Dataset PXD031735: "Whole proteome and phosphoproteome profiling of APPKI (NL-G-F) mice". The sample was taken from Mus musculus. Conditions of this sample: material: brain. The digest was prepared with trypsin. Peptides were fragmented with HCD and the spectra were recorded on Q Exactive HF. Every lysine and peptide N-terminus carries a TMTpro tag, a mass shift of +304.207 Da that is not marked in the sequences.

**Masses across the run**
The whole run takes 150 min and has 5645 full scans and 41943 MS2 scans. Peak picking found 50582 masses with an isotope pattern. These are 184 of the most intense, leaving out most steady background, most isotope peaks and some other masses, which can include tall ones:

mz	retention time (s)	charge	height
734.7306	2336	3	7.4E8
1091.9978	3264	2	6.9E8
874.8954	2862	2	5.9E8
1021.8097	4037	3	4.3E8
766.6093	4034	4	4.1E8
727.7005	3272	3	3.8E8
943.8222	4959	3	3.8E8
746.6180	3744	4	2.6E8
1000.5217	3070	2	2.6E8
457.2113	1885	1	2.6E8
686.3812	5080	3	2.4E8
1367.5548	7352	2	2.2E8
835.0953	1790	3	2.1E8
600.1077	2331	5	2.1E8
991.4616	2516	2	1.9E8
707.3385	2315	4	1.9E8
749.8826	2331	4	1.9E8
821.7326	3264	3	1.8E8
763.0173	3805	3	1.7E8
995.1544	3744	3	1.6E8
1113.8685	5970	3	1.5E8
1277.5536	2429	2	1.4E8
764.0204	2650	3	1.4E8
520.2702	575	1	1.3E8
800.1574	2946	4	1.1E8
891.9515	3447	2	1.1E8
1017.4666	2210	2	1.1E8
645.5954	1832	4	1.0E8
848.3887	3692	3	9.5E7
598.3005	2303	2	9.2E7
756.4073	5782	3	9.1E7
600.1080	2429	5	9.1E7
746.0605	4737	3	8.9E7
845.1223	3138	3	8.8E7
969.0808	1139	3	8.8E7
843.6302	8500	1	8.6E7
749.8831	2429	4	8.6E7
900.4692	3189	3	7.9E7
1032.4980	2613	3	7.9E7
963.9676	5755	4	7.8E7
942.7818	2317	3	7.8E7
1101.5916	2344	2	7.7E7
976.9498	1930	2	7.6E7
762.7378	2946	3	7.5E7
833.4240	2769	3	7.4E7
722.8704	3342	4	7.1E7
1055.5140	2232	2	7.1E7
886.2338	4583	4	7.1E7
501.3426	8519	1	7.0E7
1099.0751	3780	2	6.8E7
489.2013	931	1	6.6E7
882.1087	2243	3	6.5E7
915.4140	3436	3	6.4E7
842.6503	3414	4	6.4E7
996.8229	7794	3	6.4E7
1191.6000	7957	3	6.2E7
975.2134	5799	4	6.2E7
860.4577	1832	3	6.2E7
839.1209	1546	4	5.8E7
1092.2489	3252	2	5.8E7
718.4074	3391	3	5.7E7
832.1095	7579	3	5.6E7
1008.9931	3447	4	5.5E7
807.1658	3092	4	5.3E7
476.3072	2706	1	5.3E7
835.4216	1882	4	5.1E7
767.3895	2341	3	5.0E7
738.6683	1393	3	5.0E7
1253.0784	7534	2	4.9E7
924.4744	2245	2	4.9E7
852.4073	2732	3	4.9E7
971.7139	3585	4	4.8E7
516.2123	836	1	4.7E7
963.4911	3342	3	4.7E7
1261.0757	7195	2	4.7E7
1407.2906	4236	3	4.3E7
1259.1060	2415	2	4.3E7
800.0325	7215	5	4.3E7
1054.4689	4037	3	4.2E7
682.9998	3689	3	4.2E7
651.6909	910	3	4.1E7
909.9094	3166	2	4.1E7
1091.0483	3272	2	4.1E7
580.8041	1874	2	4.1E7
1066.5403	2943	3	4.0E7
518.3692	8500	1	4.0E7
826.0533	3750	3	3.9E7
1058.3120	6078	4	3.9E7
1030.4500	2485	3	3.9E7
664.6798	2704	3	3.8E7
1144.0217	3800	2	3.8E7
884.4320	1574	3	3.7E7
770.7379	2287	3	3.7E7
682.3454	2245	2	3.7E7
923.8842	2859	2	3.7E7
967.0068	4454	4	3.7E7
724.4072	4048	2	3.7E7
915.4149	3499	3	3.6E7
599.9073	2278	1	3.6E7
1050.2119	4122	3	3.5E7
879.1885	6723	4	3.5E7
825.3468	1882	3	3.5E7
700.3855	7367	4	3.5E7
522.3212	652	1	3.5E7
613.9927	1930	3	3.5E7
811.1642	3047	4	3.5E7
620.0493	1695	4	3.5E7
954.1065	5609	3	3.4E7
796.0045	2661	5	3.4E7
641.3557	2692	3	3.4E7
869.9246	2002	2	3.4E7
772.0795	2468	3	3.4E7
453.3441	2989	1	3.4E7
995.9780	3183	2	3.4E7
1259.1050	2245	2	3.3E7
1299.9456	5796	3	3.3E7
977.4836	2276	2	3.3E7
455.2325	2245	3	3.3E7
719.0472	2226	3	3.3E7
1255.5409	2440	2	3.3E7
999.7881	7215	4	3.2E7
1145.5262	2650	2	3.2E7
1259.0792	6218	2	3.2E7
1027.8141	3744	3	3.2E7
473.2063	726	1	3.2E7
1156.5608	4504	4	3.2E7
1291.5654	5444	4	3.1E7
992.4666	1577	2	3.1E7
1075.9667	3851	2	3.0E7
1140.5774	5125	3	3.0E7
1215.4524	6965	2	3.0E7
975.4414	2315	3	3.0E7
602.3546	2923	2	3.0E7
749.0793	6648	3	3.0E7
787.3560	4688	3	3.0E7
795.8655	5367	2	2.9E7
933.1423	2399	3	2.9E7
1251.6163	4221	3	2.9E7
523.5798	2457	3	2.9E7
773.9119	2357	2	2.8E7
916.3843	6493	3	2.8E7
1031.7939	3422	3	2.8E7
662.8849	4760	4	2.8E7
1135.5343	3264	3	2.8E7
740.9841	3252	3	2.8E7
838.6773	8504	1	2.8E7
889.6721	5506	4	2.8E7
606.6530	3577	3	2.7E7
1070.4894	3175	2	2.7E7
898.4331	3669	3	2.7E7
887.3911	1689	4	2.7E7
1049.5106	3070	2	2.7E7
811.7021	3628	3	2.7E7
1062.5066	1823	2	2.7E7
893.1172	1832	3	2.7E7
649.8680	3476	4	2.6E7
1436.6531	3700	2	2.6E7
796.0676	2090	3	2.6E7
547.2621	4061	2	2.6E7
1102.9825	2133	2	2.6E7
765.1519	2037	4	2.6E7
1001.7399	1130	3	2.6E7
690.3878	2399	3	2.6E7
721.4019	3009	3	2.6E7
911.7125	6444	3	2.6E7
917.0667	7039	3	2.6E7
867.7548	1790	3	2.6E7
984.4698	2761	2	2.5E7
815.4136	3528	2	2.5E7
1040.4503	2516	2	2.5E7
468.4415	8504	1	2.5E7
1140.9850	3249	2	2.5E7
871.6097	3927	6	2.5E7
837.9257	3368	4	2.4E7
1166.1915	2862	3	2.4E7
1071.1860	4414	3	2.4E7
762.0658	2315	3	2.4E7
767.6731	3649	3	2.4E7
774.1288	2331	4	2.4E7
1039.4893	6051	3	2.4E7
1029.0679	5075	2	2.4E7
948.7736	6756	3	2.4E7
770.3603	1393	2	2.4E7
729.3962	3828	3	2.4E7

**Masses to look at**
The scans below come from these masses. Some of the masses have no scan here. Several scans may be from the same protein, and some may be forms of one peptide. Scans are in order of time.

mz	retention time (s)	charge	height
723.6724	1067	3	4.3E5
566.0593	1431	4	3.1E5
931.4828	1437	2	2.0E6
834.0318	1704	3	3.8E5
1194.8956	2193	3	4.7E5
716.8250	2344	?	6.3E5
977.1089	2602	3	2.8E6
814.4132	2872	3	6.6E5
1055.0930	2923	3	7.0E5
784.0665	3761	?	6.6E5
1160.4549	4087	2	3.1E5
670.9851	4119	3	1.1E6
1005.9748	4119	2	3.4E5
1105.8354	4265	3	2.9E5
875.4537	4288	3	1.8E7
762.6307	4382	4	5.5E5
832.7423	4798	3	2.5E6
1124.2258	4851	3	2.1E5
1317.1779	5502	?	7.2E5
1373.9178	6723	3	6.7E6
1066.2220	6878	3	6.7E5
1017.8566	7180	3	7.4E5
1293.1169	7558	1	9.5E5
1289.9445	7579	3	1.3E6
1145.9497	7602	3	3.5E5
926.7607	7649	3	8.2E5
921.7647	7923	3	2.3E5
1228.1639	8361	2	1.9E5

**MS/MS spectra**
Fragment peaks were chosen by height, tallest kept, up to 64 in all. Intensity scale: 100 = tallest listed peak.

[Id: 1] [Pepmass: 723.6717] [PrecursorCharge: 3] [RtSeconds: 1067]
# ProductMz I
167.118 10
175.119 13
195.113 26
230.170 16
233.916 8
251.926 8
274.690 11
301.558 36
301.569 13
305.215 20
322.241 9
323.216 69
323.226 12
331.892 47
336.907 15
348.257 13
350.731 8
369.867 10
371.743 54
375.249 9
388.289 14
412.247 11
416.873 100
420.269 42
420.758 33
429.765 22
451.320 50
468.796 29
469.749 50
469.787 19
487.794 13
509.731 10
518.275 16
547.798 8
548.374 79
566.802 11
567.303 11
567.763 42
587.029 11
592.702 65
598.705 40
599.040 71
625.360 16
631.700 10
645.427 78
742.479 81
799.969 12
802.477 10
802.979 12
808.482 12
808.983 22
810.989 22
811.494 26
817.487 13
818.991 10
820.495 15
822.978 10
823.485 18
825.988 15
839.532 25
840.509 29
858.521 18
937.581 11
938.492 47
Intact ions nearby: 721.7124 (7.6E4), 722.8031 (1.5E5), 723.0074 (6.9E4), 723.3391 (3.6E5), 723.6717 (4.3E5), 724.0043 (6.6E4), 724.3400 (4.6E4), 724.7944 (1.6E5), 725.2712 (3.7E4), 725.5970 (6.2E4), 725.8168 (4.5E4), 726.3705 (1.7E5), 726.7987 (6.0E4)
Sequence: unassigned

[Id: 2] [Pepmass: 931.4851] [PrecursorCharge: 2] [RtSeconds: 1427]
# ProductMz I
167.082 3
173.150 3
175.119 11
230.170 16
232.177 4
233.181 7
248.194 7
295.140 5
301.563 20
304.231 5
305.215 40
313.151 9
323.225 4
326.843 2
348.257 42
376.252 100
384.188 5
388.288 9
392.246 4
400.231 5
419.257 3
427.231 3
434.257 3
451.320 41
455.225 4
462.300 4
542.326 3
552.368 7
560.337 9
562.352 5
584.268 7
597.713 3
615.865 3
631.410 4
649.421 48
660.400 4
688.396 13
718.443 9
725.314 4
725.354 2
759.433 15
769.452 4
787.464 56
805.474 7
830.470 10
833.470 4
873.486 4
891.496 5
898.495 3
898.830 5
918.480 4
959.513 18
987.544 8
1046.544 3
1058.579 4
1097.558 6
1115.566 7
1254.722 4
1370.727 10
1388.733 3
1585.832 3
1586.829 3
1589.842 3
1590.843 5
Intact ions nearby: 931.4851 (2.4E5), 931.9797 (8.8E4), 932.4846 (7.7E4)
Sequence: APSQAAESS(+79.97)PTK
Chance of being right: 99%
From: RalBP1-associated Eps domain-containing protein 2 (Reps2, Q80XA6)
Peaks accounted for: 376.252 b1, 649.421 y3, 348.257 a1, 451.320 y1, 305.215 whole tag, 959.513 b7, 759.433 b5, 688.396 b4, 830.470 b6, 313.151 int(PSQ), 718.443 y4-H3PO4, 560.337 b3, 552.368 y2, 1115.566 b9-H3PO4, 584.268 int(PSQAAE), 805.474 y5-H3PO4, 384.188 int(PSQA), 295.140 int(PSQ-H2O), 455.225 int(PSQAA), 660.400 a4, 631.410 y3-H2O, 1388.733 y11-H3PO4, 542.326 b3-H2O, 1046.544 b8

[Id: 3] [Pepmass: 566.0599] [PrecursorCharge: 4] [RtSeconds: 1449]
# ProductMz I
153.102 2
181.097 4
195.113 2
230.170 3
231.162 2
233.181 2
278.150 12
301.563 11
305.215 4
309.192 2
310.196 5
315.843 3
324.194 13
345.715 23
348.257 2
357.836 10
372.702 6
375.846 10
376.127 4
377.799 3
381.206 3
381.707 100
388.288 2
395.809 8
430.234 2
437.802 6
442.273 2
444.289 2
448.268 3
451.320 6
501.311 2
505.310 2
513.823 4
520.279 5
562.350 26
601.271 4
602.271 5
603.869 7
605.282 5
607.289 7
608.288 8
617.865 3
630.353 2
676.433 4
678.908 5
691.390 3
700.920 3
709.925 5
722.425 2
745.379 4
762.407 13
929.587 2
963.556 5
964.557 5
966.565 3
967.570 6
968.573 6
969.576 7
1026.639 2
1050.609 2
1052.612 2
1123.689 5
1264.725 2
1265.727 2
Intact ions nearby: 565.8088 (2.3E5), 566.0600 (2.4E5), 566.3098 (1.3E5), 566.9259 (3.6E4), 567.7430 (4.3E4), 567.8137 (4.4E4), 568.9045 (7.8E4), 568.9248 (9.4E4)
Sequence: RGEDPPT(+79.97)PPPRPQK at M+1
Chance of being right: 99%
From: RalBP1-associated Eps domain-containing protein 2 (Reps2, Q80XA6)
Peaks accounted for: 381.707 b4++, 562.350 y7++, 324.194 b3++, 762.407 b4, 603.869 y8-H3PO4++, 372.702 b4-H2O++, 451.320 y1, 1123.689 y7, 520.279 b7-H3PO4++, 745.379 b4-NH3, 676.433 y3, 305.215 whole tag, 513.823 y6++, 376.127 int(PPT(+79.97)), 700.920 y10-H3PO4++, 448.268 int(PPPR), 501.311 b2-NH3, 630.353 b3-NH3, 505.310 y6-NH3++, 430.234 b5++, 231.162 b1++, 195.113 int(PP), 929.587 y5, 1026.639 y6

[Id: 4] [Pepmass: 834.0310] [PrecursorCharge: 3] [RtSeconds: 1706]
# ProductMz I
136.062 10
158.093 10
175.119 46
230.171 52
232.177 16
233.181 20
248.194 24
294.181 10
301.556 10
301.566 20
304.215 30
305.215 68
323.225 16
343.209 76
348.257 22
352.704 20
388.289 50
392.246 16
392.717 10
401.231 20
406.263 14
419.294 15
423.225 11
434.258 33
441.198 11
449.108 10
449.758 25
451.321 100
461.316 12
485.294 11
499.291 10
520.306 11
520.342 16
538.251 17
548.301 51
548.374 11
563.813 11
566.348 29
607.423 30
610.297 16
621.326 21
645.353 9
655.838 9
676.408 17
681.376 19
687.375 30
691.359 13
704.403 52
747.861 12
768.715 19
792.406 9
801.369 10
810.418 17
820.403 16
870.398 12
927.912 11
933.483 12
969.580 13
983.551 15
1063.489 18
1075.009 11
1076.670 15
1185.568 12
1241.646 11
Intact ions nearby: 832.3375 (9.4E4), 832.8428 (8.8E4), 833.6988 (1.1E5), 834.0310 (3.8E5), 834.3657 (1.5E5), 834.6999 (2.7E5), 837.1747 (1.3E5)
Sequence: RENPPVEDS(+79.97)S(+79.97)DEDDK
Chance of being right: 99%
From: Dolichyl-diphosphooligosaccharide--protein glycosyltransferase subunit STT3B (Stt3b, Q3TDQ1)
Peaks accounted for: 451.321 y1, 305.215 whole tag, 704.403 b3, 687.375 b3-NH3, 566.348 y2, 449.758 b5++, 621.326 b8++, 352.704 b3++, 401.231 b4++, 681.376 y3, 810.418 y4, 676.408 a3, 538.251 int(PPVED), 461.316 b1, 563.813 b7++, 1241.646 b8, 423.225 int(PPVE), 441.198 int(PVED), 392.717 b4-NH3++, 801.369 precursor-H3PO4+++, 294.181 int(PPV), 499.291 b6++, 655.838 b9-H3PO4++, 792.406 y4-H2O

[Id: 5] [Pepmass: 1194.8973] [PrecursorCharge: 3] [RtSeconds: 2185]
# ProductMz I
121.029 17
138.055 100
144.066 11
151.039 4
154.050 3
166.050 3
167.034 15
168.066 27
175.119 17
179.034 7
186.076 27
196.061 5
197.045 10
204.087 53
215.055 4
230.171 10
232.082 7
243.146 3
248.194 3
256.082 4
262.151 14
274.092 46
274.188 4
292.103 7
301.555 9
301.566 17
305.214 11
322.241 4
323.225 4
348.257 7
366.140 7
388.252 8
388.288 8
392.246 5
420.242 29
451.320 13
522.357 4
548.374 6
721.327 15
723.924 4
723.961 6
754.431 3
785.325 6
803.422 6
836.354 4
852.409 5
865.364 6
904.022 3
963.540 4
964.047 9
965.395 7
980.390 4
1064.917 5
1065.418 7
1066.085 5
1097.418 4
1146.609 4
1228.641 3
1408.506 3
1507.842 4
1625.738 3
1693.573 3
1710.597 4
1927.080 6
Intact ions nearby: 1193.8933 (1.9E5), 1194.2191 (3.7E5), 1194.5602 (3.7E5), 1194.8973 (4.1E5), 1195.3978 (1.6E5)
Sequence: no peptide assigned

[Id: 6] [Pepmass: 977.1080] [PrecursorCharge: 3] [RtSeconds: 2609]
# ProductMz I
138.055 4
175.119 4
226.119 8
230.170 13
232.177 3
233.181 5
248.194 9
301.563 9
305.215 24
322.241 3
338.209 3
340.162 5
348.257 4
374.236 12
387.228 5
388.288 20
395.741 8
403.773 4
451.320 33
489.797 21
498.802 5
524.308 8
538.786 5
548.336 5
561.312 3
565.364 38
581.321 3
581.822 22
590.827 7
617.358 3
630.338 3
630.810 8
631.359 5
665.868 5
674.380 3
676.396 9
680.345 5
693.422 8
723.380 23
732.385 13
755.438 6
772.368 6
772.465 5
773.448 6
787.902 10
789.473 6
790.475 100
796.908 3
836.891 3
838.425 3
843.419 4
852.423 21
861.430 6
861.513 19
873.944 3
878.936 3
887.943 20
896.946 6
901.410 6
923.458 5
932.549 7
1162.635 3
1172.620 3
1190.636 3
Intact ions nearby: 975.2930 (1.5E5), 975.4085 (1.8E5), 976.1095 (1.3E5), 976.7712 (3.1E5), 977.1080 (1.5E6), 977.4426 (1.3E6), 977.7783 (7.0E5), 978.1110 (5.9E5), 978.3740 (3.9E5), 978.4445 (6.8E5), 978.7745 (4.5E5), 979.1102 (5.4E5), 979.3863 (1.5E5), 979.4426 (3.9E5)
Sequence: S(+79.97)KGDS(+79.97)DVS(+79.97)DEEAAPQNK
Chance of being right: 99%
From: Zinc finger CCCH domain-containing protein 13 (Zc3h13, E9Q784)
Peaks accounted for: 790.475 y4, 565.364 y2, 451.320 y1, 305.215 whole tag, 489.797 b4-H3PO4++, 861.513 y5, 676.396 y3-NH3, 226.119 int(PQ), 395.741 y4++, 693.422 y3, 630.810 b6-H3PO4++, 932.549 y6, 773.448 y4-NH3, 387.228 y4-NH3++, 340.162 int(PQN), 772.465 y4-H2O, 680.345 b7-H3PO4++, 538.786 b4++, 548.336 y2-NH3, 403.773 b2-H3PO4++, 1190.636 y8, 1172.620 y8-H2O

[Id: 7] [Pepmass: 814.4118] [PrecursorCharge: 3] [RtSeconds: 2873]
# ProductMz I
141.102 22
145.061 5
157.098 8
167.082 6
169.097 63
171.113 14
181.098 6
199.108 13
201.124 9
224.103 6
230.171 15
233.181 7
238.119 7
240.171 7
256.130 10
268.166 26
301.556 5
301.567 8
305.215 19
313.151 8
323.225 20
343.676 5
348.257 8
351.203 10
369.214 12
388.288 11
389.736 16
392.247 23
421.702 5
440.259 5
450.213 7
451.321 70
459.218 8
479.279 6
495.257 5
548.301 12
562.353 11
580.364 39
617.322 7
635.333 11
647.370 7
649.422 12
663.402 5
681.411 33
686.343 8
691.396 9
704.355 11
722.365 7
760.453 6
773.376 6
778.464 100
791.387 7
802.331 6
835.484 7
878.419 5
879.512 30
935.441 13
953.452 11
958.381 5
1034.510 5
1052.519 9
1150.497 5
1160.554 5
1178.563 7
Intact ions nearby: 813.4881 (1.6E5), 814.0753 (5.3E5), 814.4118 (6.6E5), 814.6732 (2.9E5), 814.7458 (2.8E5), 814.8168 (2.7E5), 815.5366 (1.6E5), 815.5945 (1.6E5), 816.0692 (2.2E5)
Sequence: SSS(+79.97)SSSSGVGSPAVTPTEK at M+1
Chance of being right: 90%
From: SLIT-ROBO Rho GTPase-activating protein 3 (Srgap3, Q812A2)
Peaks accounted for: 778.464 y4, 451.321 y1, 169.097 int(PA), 580.364 y2, 681.411 y3, 879.512 y5, 268.166 int(PAV), 392.247 b1, 141.102 int(PA-CO), 305.215 whole tag, 389.736 y4++, 171.113 int(AV), 199.108 int(TP), 369.214 int(PAVT), 548.301 b3-H3PO4, 635.333 b4-H3PO4, 953.452 b8-H3PO4, 562.353 y2-H2O, 256.130 int(SPA), 201.124 int(VT), 1052.519 b9-H3PO4, 313.151 int(GSPA), 157.098 int(GV), 722.365 b5-H3PO4, 238.119 int(SPA-H2O), 181.098 int(TP-H2O), 760.453 y4-H2O, 802.331 b5-H2O, 479.279 b2, 440.259 y5++, 663.402 y3-H2O, 145.061 int(SG), 1150.497 b9

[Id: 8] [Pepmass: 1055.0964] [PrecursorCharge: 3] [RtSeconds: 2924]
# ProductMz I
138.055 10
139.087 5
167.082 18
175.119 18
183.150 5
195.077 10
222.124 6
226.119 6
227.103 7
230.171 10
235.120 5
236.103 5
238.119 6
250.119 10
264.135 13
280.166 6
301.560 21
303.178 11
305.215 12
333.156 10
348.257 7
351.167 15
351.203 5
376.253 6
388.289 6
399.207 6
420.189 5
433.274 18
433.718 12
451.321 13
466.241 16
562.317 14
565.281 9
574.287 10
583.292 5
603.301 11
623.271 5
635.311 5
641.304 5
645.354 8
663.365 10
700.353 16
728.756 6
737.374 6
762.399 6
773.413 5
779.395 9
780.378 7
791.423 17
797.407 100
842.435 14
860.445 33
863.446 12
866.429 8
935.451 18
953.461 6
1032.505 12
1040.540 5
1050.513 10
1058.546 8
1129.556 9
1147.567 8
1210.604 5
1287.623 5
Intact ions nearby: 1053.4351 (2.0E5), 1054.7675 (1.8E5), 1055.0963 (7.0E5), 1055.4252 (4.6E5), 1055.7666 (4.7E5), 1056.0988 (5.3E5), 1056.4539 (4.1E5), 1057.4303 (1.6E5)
Sequence: QETQS(+79.97)PTM(+15.99)S(+79.97)PLAS(+79.97)PPSS(+79.97)PPHYQR
Chance of being right: 90%
From: RalBP1-associated Eps domain-containing protein 2 (Reps2, Q80XA6)
Peaks accounted for: 797.407 y6, 860.445 b5-H3PO4, 175.119 y1, 433.274 b1, 791.423 b4, 700.353 y5, 466.241 y3, 562.317 b2, 433.718 y7-H3PO4++, 305.215 whole tag, 603.301 y4, 303.178 y2, 1050.513 y9-H3PO4, 663.365 b3, 574.287 y10-H3PO4++, 1147.567 y10-H3PO4, 1058.546 b7-H3PO4, 866.429 y7-H3PO4, 645.354 b3-H2O, 780.378 y6-NH3, 953.461 y8-H3PO4, 399.207 y6++, 235.120 int(PH), 623.271 y10++, 773.413 b4-H2O

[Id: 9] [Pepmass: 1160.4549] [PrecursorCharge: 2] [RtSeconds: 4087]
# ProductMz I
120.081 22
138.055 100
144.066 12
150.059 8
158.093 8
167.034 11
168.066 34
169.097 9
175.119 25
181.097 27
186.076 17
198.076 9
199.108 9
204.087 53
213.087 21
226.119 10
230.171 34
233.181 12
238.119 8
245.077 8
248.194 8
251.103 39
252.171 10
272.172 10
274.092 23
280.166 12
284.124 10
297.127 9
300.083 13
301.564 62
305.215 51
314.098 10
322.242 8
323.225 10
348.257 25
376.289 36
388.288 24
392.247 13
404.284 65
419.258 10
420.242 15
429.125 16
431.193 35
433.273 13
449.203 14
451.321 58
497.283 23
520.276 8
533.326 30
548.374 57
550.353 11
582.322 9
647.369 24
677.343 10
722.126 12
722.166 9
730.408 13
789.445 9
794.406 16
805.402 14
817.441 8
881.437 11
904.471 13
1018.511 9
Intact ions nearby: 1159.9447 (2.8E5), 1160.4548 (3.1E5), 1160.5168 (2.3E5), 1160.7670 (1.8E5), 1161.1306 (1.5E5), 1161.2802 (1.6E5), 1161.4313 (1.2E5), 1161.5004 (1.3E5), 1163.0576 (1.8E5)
Sequence: VENM(+15.99)SSNQDGNDS(+79.97)DEFM at M+1
Chance of being right: 30%
Close rivals: VENM(+15.99)SS(+79.97)NQDGNDSDEFM at M+1 (prob. 20%)
These differ only in where the modification sits.
From: Coiled-coil domain-containing protein 25 (Ccdc25, Q78PG9), if the peptide is right
Peaks accounted for, taking the likeliest candidate: 404.284 b1, 305.215 whole tag, 376.289 a1, 533.326 b2, 647.369 b3, 120.081 imm. F, 794.406 b4, 730.408 b4-CH4SO, 904.471 b6-CH4SO, 881.437 b5, 1018.511 b7-CH4SO, 297.127 y2, 150.059 y1, 817.441 b5-CH4SO

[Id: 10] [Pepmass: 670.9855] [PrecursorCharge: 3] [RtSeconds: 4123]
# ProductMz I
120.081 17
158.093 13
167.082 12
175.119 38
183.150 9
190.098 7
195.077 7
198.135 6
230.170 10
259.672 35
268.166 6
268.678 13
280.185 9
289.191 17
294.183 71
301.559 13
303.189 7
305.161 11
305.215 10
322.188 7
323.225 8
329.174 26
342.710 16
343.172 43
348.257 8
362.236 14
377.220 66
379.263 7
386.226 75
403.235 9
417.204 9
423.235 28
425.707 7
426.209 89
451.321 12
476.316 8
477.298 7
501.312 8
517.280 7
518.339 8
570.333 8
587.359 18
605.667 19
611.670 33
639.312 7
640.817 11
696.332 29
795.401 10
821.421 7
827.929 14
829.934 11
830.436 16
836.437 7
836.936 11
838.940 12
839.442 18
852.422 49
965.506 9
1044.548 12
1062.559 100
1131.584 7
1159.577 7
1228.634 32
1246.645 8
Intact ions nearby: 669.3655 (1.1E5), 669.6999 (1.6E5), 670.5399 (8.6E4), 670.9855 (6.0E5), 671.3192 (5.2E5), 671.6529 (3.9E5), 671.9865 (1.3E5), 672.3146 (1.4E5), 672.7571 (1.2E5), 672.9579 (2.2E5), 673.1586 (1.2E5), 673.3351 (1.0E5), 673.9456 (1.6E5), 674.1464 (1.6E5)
Sequence: GRS(+79.97)PS(+79.97)PLGVGSETFR
Chance of being right: 99%
From: Microtubule cross-linking factor 1 (Mtcl1, Q3UHU5)
Peaks accounted for: 1062.559 y10, 426.209 b5-H3PO4++, 294.183 b3-H3PO4++, 852.422 y8, 343.172 b3++, 175.119 y1, 259.672 b2++, 1228.634 y12-H3PO4, 696.332 y6, 423.235 y3, 587.359 b3-H3PO4, 120.081 imm. F, 342.710 b4-H3PO4++, 362.236 b1, 158.093 y1-NH3, 1044.548 y10-H2O, 305.161 y2-NH3, 795.401 y7, 305.215 whole tag, 965.506 y9, 518.339 b2, 501.312 b2-NH3, 1131.584 y11-H3PO4, 639.312 y5, 322.188 y2, 268.166 int(PLG)

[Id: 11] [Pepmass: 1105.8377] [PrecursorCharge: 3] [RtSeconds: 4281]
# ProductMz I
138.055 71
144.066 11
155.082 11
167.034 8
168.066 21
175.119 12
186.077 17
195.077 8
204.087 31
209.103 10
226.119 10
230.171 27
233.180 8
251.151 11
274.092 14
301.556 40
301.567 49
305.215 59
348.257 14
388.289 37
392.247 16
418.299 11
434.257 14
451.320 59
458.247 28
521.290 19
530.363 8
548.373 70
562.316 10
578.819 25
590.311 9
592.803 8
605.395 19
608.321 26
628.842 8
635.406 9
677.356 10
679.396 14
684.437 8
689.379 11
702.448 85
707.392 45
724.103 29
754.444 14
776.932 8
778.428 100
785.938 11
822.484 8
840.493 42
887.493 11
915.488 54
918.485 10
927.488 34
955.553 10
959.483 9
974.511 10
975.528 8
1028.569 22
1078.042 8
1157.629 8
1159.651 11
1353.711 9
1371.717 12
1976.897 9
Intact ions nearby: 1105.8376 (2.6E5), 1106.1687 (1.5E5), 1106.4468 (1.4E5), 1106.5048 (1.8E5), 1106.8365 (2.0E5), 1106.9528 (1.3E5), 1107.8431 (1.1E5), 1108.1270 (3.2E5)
Sequence: SESVAHLQSQPS(+79.97)LNS(+79.97)IHS(+79.97)S(+79.97)PGPK
Chance of being right: 30%
Close rivals: SESVAHLQS(+79.97)QPSLNS(+79.97)IHS(+79.97)S(+79.97)PGPK (prob. 25%); SESVAHLQS(+79.97)QPS(+79.97)LNSIHS(+79.97)S(+79.97)PGPK (prob. 25%); SESVAHLQS(+79.97)QPS(+79.97)LNS(+79.97)IHSS(+79.97)PGPK (prob. 10%)
These differ only in where the modification sits.
From: Kalirin (Kalrn, A2CG49)
Peaks accounted for, taking the likeliest candidate: 778.428 b5, 702.448 y4, 548.373 y2, 305.215 whole tag, 451.320 y1, 915.488 b6, 707.392 b4, 458.247 b6++, 608.321 b3, 578.819 b8++, 1028.569 b7, 521.290 b2, 605.395 y3, 392.247 b1, 679.396 a4, 1371.717 b10, 689.379 b4-H2O, 251.151 int(HL), 155.082 int(PG), 887.493 a6, 226.119 int(QP), 677.356 b10-H2O++, 209.103 int(AH), 1353.711 b10-H2O, 590.311 b3-H2O, 684.437 y4-H2O, 530.363 y2-H2O

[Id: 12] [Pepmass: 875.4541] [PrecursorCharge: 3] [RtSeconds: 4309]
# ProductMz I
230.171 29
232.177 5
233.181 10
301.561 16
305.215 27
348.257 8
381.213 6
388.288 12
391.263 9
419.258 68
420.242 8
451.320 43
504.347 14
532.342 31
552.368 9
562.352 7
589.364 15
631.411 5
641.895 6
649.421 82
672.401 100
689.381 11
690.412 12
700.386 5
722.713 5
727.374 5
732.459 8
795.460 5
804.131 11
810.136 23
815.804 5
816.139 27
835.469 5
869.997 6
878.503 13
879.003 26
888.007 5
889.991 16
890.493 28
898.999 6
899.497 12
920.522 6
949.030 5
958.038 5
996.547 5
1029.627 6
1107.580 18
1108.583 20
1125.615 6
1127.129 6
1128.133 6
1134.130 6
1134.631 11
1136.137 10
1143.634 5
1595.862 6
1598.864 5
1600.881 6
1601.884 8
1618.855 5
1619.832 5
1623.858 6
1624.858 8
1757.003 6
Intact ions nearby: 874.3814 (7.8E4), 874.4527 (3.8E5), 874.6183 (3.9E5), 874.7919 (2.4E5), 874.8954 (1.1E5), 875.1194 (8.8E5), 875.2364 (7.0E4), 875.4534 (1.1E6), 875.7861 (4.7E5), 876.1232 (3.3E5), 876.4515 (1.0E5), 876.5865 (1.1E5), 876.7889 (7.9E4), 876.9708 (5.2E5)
Sequence: unidentified

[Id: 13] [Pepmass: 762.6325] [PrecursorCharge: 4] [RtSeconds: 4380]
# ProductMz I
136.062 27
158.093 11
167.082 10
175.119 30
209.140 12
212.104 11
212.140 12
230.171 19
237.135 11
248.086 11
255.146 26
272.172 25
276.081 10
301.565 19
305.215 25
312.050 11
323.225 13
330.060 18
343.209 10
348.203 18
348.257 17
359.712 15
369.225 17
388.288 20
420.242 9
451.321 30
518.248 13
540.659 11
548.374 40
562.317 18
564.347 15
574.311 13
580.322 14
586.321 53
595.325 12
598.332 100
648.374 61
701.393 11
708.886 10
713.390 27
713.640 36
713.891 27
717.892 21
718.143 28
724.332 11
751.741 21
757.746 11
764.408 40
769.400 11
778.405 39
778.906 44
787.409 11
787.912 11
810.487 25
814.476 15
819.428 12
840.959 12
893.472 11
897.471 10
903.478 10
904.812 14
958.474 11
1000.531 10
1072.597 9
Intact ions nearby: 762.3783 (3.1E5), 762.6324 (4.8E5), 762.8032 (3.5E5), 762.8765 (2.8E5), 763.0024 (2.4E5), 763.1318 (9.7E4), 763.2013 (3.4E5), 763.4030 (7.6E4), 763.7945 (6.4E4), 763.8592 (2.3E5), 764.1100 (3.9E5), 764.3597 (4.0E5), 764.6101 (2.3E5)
Sequence: AADRLPNLAS(+79.97)PSAEGPPRPS(+79.97)PGTAPR at M+1
Chance of being right: 90%
From: Target of Myb1 membrane trafficking protein (Tom1, O88746)
Peaks accounted for: 598.332 y6, 648.374 b10-H3PO4++, 586.321 y12-H3PO4++, 778.906 y16-H3PO4++ isotope, 764.408 y8-H3PO4, 778.405 y16-H3PO4++, 175.119 y1, 255.146 y2-NH3, 305.215 whole tag, 272.172 y2, 562.317 b3, 348.257 a1, 814.476 b5-NH3, 359.712 b4++, 580.322 y6-H2O, 158.093 y1-NH3, 701.393 b4-NH3, 343.209 y3

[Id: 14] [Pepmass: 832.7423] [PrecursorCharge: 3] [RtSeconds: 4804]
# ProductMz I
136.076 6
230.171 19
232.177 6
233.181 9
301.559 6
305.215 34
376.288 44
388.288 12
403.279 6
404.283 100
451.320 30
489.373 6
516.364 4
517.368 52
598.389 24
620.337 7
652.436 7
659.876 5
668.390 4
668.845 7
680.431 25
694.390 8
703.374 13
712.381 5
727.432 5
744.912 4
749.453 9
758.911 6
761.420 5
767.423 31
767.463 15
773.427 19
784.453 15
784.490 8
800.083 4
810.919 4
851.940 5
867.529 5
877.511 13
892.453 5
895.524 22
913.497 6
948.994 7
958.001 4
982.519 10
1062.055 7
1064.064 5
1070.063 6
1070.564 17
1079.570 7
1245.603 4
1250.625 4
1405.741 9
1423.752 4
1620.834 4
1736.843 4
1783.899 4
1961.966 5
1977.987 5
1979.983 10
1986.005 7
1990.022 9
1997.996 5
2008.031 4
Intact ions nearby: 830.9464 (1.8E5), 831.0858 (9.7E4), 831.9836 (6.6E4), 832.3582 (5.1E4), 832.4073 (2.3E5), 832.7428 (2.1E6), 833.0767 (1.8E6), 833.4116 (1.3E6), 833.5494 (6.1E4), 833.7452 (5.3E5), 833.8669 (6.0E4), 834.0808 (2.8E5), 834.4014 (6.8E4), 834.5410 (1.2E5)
Sequence: VIYSQPS(+79.97)TRS(+79.97)EGEFK
Chance of being right: 80%
Close rivals: VIYS(+79.97)QPSTRS(+79.97)EGEFK (prob. 10%); VIYSQPST(+79.97)RS(+79.97)EGEFK (prob. 5%)
These differ only in where the modification sits.
From: Junctional adhesion molecule A (F11r, O88792)
Peaks accounted for, taking the likeliest candidate: 404.283 b1, 517.368 b2, 376.288 a1, 305.215 whole tag, 767.423 y4-NH3, 451.320 y1, 680.431 b3, 598.389 y2, 895.524 b5, 784.453 y4, 767.463 b4, 877.511 b5-H2O, 982.519 y6-H3PO4, 749.453 b4-H2O, 620.337 y8-H3PO4++, 652.436 a3, 136.076 imm. Y, 913.497 y5, 489.373 a2, 727.432 y3, 659.876 b9-H3PO4++, 867.529 a5, 800.083 precursor-H3PO4+++

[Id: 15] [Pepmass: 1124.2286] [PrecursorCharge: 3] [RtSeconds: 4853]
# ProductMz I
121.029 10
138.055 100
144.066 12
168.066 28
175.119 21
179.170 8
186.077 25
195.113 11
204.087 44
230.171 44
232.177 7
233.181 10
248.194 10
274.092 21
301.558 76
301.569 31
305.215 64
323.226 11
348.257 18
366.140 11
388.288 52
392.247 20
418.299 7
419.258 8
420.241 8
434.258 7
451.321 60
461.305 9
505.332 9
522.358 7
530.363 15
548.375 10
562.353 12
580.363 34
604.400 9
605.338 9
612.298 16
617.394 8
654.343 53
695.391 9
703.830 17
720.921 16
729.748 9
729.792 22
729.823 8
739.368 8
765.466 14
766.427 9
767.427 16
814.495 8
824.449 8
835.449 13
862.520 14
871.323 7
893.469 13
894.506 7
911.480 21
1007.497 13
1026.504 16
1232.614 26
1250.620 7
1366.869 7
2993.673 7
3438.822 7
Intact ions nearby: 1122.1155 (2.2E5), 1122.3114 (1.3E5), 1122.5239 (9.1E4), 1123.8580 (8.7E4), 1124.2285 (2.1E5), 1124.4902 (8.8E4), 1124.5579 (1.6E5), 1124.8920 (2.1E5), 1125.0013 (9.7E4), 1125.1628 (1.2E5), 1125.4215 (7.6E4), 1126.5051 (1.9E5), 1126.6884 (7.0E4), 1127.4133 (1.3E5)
Sequence: SFDLGSPKPGDETTPQGDS(+79.97)ADEK
Chance of being right: 98%
From: Kalirin (Kalrn, A2CG49)
Peaks accounted for: 305.215 whole tag, 451.321 y1, 654.343 b3, 580.363 y2, 1232.614 y9-H3PO4, 911.480 b6, 392.247 b1, 720.921 b8++, 767.427 b4, 835.449 y5-H3PO4, 893.469 b6-H2O, 1007.497 y7-H3PO4, 562.353 y2-H2O, 695.391 y3, 766.427 y4, 824.449 b5, 617.394 int(SPK)

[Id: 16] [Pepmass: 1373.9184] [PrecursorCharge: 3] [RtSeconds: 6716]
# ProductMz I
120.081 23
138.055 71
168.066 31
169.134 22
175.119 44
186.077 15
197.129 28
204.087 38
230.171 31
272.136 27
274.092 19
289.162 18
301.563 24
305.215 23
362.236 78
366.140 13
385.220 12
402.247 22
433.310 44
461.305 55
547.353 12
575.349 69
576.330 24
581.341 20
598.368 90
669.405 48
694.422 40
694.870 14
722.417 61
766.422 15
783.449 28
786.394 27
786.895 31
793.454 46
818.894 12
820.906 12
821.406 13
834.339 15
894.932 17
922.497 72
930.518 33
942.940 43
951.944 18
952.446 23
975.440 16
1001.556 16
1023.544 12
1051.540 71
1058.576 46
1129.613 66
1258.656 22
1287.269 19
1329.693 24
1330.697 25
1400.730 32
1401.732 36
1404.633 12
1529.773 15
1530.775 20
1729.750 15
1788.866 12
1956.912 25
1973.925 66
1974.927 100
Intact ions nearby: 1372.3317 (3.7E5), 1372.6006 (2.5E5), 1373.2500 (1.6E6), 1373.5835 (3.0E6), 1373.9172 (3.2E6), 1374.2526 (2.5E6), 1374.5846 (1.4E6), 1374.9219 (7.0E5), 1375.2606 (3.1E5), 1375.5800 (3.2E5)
Sequence: no reliable match

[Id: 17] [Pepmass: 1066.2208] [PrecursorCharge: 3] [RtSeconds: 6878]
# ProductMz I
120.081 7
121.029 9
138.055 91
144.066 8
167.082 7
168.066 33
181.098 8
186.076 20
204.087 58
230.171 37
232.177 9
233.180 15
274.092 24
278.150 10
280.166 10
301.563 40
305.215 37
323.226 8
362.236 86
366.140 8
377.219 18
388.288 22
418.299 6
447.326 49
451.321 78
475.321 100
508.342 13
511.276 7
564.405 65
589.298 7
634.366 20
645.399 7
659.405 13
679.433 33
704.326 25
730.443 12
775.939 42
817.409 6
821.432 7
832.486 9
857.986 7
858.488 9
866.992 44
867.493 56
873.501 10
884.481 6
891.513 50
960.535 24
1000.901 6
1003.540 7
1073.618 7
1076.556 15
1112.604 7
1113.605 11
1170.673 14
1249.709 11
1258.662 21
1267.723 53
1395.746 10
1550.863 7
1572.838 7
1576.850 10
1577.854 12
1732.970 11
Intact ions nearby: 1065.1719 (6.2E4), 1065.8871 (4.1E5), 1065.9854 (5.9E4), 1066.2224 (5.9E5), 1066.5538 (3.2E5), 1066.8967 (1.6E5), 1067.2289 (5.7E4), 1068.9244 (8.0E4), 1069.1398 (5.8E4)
Sequence: GLPSAGSKEDVT(+79.97)PPLS(+79.97)PDDLK at M+1
Chance of being right: 99%
From: Microtubule cross-linking factor 1 (Mtcl1, Q3UHU5)
Peaks accounted for: 475.321 b2, 362.236 b1, 451.321 y1, 564.405 y2, 867.493 b12-H3PO4++ isotope, 1267.723 y9-H3PO4, 891.513 y5, 447.326 a2, 866.992 b12-H3PO4++, 775.939 b10++, 305.215 whole tag, 679.433 y3, 960.535 y6-H3PO4, 634.366 y9-H3PO4++, 1170.673 y8-H3PO4, 659.405 b4, 730.443 b5, 1732.970 b12-H3PO4, 873.501 y5-H2O, 832.486 int(PSAGSK), 1550.863 b10, 1073.618 y7-H3PO4

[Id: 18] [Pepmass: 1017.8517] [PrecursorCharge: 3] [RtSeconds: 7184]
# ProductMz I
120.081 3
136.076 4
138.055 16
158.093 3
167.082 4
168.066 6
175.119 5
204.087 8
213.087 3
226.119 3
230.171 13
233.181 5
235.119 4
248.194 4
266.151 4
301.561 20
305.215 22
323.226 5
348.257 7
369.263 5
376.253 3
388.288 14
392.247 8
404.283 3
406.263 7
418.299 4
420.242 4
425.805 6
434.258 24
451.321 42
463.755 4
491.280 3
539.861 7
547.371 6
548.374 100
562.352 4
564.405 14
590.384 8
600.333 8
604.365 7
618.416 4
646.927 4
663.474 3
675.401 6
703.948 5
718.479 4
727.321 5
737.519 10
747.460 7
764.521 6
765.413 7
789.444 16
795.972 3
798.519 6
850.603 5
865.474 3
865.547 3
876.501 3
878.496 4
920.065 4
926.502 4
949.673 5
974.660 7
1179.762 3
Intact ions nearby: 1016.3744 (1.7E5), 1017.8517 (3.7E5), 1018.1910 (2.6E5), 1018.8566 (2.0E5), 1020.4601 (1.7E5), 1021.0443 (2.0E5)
Sequence: KIVETINSDS(+79.97)DS(+79.97)EFGIPK
Chance of being right: 35%
Close rivals: KIVETINS(+79.97)DS(+79.97)DSEFGIPK (prob. 30%); KIVETINS(+79.97)DSDS(+79.97)EFGIPK (prob. 25%)
These differ only in where the modification sits.
From: DNA topoisomerase 2-beta (Top2b, Q64511)
Peaks accounted for, taking the likeliest candidate: 548.374 y2, 451.321 y1, 305.215 whole tag, 737.519 b1, 590.384 b5++, 539.861 b4++, 747.460 b8++, 425.805 b2++, 703.948 b7++, 949.673 b3, 850.603 b2, 369.263 b1++, 646.927 b6++, 718.479 y4, 795.972 b9-H2O++, 120.081 imm. F, 1179.762 b5, 865.547 y5

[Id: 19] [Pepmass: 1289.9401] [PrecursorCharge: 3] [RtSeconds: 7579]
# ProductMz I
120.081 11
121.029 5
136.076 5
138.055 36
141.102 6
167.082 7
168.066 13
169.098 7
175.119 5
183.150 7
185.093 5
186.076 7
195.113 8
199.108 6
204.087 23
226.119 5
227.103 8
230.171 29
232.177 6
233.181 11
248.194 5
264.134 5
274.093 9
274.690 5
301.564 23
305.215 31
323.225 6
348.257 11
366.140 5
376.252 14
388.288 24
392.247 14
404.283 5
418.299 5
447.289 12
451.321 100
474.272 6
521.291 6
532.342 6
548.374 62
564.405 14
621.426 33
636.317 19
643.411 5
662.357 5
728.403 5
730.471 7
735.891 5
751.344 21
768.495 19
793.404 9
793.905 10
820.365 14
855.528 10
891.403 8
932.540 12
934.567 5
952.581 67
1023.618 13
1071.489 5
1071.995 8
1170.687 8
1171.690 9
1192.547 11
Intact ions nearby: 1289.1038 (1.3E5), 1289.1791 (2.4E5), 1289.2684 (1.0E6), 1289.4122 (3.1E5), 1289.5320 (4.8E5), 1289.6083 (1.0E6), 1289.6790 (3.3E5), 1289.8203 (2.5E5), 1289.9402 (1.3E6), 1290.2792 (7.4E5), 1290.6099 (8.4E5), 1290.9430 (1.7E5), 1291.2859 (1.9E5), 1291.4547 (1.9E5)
Sequence: SEDDS(+79.97)AKFDS(+79.97)NEEDTASVFAPSFGLK at M+2
Chance of being right: 40%
Close rivals: SEDDS(+79.97)AKFDSNEEDTAS(+79.97)VFAPSFGLK at M+2 (prob. 35%); SEDDS(+79.97)AKFDSNEEDT(+79.97)ASVFAPSFGLK at M+2 (prob. 25%)
These differ only in where the modification sits.
From: DNA topoisomerase 2-beta (Top2b, Q64511)
Peaks accounted for, taking the likeliest candidate: 451.321 y1, 952.581 y6, 621.426 y3, 305.215 whole tag, 751.344 b4, 636.317 b3, 768.495 y4, 820.365 b5-H3PO4, 564.405 y2, 392.247 b1, 1023.618 y7, 120.081 imm. F, 855.528 y5, 793.905 b9-H3PO4++ isotope, 793.404 b9-H3PO4++, 1171.690 y8 isotope, 891.403 b6-H3PO4, 1170.687 y8, 169.098 int(AP), 167.082 int(PS-H2O), 521.291 b2, 141.102 int(AP-CO), 934.567 y6-H2O, 185.093 int(PS), 662.357 b7-H3PO4++, 735.891 b8-H3PO4++

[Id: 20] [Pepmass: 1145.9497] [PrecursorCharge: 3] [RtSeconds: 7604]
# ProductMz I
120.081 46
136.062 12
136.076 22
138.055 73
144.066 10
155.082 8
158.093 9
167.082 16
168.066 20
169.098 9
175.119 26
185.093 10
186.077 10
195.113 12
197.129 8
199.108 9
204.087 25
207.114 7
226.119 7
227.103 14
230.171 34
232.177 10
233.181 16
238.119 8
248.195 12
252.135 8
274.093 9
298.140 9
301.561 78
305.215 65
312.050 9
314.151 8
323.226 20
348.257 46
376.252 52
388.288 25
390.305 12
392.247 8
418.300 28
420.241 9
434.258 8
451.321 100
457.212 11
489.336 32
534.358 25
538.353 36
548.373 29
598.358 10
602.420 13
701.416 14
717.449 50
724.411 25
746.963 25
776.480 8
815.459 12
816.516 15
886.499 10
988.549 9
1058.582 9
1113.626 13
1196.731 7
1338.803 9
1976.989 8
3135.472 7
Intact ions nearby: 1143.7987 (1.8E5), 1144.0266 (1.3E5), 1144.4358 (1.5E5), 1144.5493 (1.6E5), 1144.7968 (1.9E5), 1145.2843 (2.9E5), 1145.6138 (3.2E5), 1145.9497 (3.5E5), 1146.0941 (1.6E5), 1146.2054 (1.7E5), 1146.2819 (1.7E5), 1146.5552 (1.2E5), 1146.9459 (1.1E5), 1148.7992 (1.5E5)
Sequence: ALLDVLQRPLS(+79.97)PGNSESLTATANYSK at M+2
Chance of being right: 85%
From: Kalirin (Kalrn, A2CG49)
Peaks accounted for: 451.321 y1, 305.215 whole tag, 376.252 b1, 717.449 b4, 348.257 a1, 538.353 y2, 489.336 b2, 746.963 b11-H3PO4++, 136.076 imm. Y, 816.516 b5, 701.416 y3, 602.420 b3, 815.459 y4, 886.499 y5, 1058.582 y7, 1196.731 b8-NH3

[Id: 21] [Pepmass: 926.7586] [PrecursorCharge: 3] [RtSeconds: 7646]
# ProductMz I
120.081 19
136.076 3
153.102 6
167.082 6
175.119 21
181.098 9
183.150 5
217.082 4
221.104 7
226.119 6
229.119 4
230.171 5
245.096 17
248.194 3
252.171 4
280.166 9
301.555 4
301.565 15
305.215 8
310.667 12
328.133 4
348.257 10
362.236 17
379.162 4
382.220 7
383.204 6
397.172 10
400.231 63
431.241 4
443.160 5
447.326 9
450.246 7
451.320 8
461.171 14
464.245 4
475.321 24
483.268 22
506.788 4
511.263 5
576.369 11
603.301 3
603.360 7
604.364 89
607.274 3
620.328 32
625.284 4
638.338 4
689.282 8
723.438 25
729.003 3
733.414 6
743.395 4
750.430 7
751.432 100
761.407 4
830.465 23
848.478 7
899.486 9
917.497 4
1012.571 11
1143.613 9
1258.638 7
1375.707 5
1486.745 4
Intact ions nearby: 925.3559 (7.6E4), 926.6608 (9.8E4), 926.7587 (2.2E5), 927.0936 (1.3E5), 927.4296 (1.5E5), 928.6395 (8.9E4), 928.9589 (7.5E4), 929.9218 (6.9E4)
Sequence: GLEFPM(+15.99)T(+79.97)DLDMLSPIHT(+79.97)PQR
Chance of being right: 85%
Close rivals: GLEFPM(+15.99)TDLDMLS(+79.97)PIHT(+79.97)PQR (prob. 15%)
These differ only in where the modification sits.
From: Target of Myb1 membrane trafficking protein (Tom1, O88746)
Peaks accounted for, taking the likeliest candidate: 751.432 b4, 604.364 b3, 400.231 y3, 620.328 y5-H3PO4, 723.438 a4, 475.321 b2, 483.268 y4-H3PO4, 175.119 y1, 120.081 imm. F, 245.096 int(PM(+15.99)), 362.236 b1, 310.667 y5-H3PO4++, 576.369 a3, 447.326 a2, 305.215 whole tag, 382.220 y3-H2O, 848.478 b5, 733.414 b4-H2O, 383.204 y3-NH3, 226.119 int(PQ), 917.497 y8-H3PO4, 229.119 int(DL)

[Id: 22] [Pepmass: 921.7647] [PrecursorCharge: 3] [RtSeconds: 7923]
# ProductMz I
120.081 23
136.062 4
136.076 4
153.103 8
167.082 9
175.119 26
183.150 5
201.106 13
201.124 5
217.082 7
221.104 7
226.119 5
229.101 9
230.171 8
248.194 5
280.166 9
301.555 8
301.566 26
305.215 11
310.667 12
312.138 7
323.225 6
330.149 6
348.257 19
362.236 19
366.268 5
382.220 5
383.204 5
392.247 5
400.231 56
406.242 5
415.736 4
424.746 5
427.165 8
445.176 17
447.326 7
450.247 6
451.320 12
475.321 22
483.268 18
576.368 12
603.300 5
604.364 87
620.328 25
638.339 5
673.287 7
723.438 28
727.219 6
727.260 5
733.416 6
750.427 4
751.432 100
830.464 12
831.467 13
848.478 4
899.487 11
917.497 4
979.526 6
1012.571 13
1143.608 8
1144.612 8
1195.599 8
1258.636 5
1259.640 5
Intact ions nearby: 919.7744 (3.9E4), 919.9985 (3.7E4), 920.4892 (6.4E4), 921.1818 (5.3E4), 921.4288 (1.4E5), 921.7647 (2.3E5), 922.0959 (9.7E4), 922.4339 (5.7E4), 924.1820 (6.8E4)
Sequence: GLEFPMTDLDMLS(+79.97)PIHT(+79.97)PQR at M+1
Chance of being right: 90%
Close rivals: GLEFPMT(+79.97)DLDMLSPIHT(+79.97)PQR at M+1 (prob. 5%)
These differ only in where the modification sits.
From: Target of Myb1 membrane trafficking protein (Tom1, O88746)
Peaks accounted for, taking the likeliest candidate: 751.432 b4, 604.364 b3, 400.231 y3, 723.438 a4, 175.119 y1, 620.328 y5-H3PO4, 120.081 imm. F, 475.321 b2, 362.236 b1, 483.268 y4-H3PO4, 445.176 int(PMTD), 201.106 int(PM-CO), 310.667 y5-H3PO4++, 576.368 a3, 305.215 whole tag, 229.101 int(PM), 1195.599 b8, 312.138 int(PMT-H2O), 217.082 int(TD), 447.326 a2, 673.287 int(PMTDLD), 733.416 b4-H2O, 330.149 int(PMT), 979.526 b6, 383.204 y3-NH3, 382.220 y3-H2O, 226.119 int(PQ), 415.736 y7-H3PO4++, 848.478 b5

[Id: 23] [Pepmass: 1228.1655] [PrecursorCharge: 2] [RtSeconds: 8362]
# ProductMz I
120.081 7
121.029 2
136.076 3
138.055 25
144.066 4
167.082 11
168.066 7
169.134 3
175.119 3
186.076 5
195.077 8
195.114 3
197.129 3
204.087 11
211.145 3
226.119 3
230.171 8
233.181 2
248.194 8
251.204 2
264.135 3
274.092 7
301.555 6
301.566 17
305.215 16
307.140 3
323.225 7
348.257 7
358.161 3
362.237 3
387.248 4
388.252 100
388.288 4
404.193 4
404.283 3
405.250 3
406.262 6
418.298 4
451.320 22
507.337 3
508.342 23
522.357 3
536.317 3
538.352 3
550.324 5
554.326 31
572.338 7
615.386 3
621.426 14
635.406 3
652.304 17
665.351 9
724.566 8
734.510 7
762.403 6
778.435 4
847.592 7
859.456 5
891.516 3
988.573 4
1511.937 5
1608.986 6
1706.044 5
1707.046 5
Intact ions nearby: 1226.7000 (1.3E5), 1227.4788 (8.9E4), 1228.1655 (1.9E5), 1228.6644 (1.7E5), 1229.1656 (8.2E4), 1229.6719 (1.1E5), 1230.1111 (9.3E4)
Sequence: T(+79.97)PS(+79.97)PPPPILEDIILGK
Chance of being right: 99%
From: Zinc finger CCCH domain-containing protein 13 (Zc3h13, E9Q784)
Peaks accounted for: 508.342 y2, 451.320 y1, 652.304 b3-H3PO4, 305.215 whole tag, 621.426 y3, 734.510 y4, 847.592 y5, 1608.986 y12, 1707.046 y13 isotope, 1511.937 y11, 1706.044 y13

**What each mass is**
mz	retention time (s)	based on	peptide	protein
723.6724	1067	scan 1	unassigned	-
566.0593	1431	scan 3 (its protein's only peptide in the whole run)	RGEDPPT(+79.97)PPPRPQK at M+1	Reps2 (rests on one peptide)
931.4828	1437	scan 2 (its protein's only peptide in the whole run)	APSQAAESS(+79.97)PTK	Reps2 (rests on one peptide)
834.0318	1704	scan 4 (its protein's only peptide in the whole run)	RENPPVEDS(+79.97)S(+79.97)DEDDK	Stt3b (rests on one peptide)
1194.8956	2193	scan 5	unassigned	-
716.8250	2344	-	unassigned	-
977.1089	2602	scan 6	S(+79.97)KGDS(+79.97)DVS(+79.97)DEEAAPQNK	Zc3h13
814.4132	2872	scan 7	SSS(+79.97)SSSSGVGSPAVTPTEK at M+1	Srgap3
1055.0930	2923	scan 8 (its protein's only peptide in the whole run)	QETQS(+79.97)PTM(+15.99)S(+79.97)PLAS(+79.97)PPSS(+79.97)PPHYQR	Reps2 (rests on one peptide)
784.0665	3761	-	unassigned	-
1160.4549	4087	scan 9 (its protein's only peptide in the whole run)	VENM(+15.99)SSNQDGNDS(+79.97)DEFM at M+1 (only a guess)	Ccdc25, if the peptide is right (rests on one peptide)
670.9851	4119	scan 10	GRS(+79.97)PS(+79.97)PLGVGSETFR	Mtcl1
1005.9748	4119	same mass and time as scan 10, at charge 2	GRS(+79.97)PS(+79.97)PLGVGSETFR	Mtcl1
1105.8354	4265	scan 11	SESVAHLQSQPS(+79.97)LNS(+79.97)IHS(+79.97)S(+79.97)PGPK (site uncertain)	Kalrn
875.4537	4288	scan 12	unassigned	-
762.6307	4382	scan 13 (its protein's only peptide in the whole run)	AADRLPNLAS(+79.97)PSAEGPPRPS(+79.97)PGTAPR at M+1	Tom1 (rests on one peptide)
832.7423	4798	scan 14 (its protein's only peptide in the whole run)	VIYSQPS(+79.97)TRS(+79.97)EGEFK (site uncertain)	F11r (rests on one peptide)
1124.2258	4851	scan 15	SFDLGSPKPGDETTPQGDS(+79.97)ADEK	Kalrn
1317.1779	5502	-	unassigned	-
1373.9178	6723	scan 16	unassigned	-
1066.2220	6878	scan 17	GLPSAGSKEDVT(+79.97)PPLS(+79.97)PDDLK at M+1	Mtcl1
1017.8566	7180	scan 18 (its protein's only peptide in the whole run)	KIVETINSDS(+79.97)DS(+79.97)EFGIPK (site uncertain)	Top2b (rests on one peptide)
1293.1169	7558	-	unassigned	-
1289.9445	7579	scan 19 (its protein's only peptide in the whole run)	SEDDS(+79.97)AKFDS(+79.97)NEEDTASVFAPSFGLK at M+2 (site uncertain)	Top2b (rests on one peptide)
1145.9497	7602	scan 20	ALLDVLQRPLS(+79.97)PGNSESLTATANYSK at M+2	Kalrn
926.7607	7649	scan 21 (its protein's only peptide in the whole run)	GLEFPM(+15.99)T(+79.97)DLDMLSPIHT(+79.97)PQR (site uncertain)	Tom1 (rests on one peptide)
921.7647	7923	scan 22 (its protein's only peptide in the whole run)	GLEFPMTDLDMLS(+79.97)PIHT(+79.97)PQR at M+1 (site uncertain)	Tom1 (rests on one peptide)
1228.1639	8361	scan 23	T(+79.97)PS(+79.97)PPPPILEDIILGK	Zc3h13

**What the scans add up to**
- Scans 2, 3 and 8: 3 peptides of RalBP1-associated Eps domain-containing protein 2 (Reps2, Q80XA6). These scans cover residues 169-191, 460-473 and 529-540 of its 647 residues.
- Scans 6 and 23: 2 peptides of Zinc finger CCCH domain-containing protein 13 (Zc3h13, E9Q784). These scans cover residues 263-278 and 1086-1102 of its 1729 residues.
- Scans 10 and 17: 2 peptides of Microtubule cross-linking factor 1 (Mtcl1, Q3UHU5). These scans cover residues 1392-1412 and 1797-1811 of its 1945 residues.
- Scans 11, 15 and 20: 3 peptides of Kalirin (Kalrn, A2CG49). These scans cover residues 459-484, 1711-1733 and 1771-1793 of its 2964 residues.
- Scans 13, 21 and 22: 2 peptides of Target of Myb1 membrane trafficking protein (Tom1, O88746). These scans cover residues 148-167 and 453-478 of its 492 residues.
- Scans 18 and 19: 2 peptides of DNA topoisomerase 2-beta (Top2b, Q64511). These scans cover residues 1444-1469 and 1502-1519 of its 1612 residues.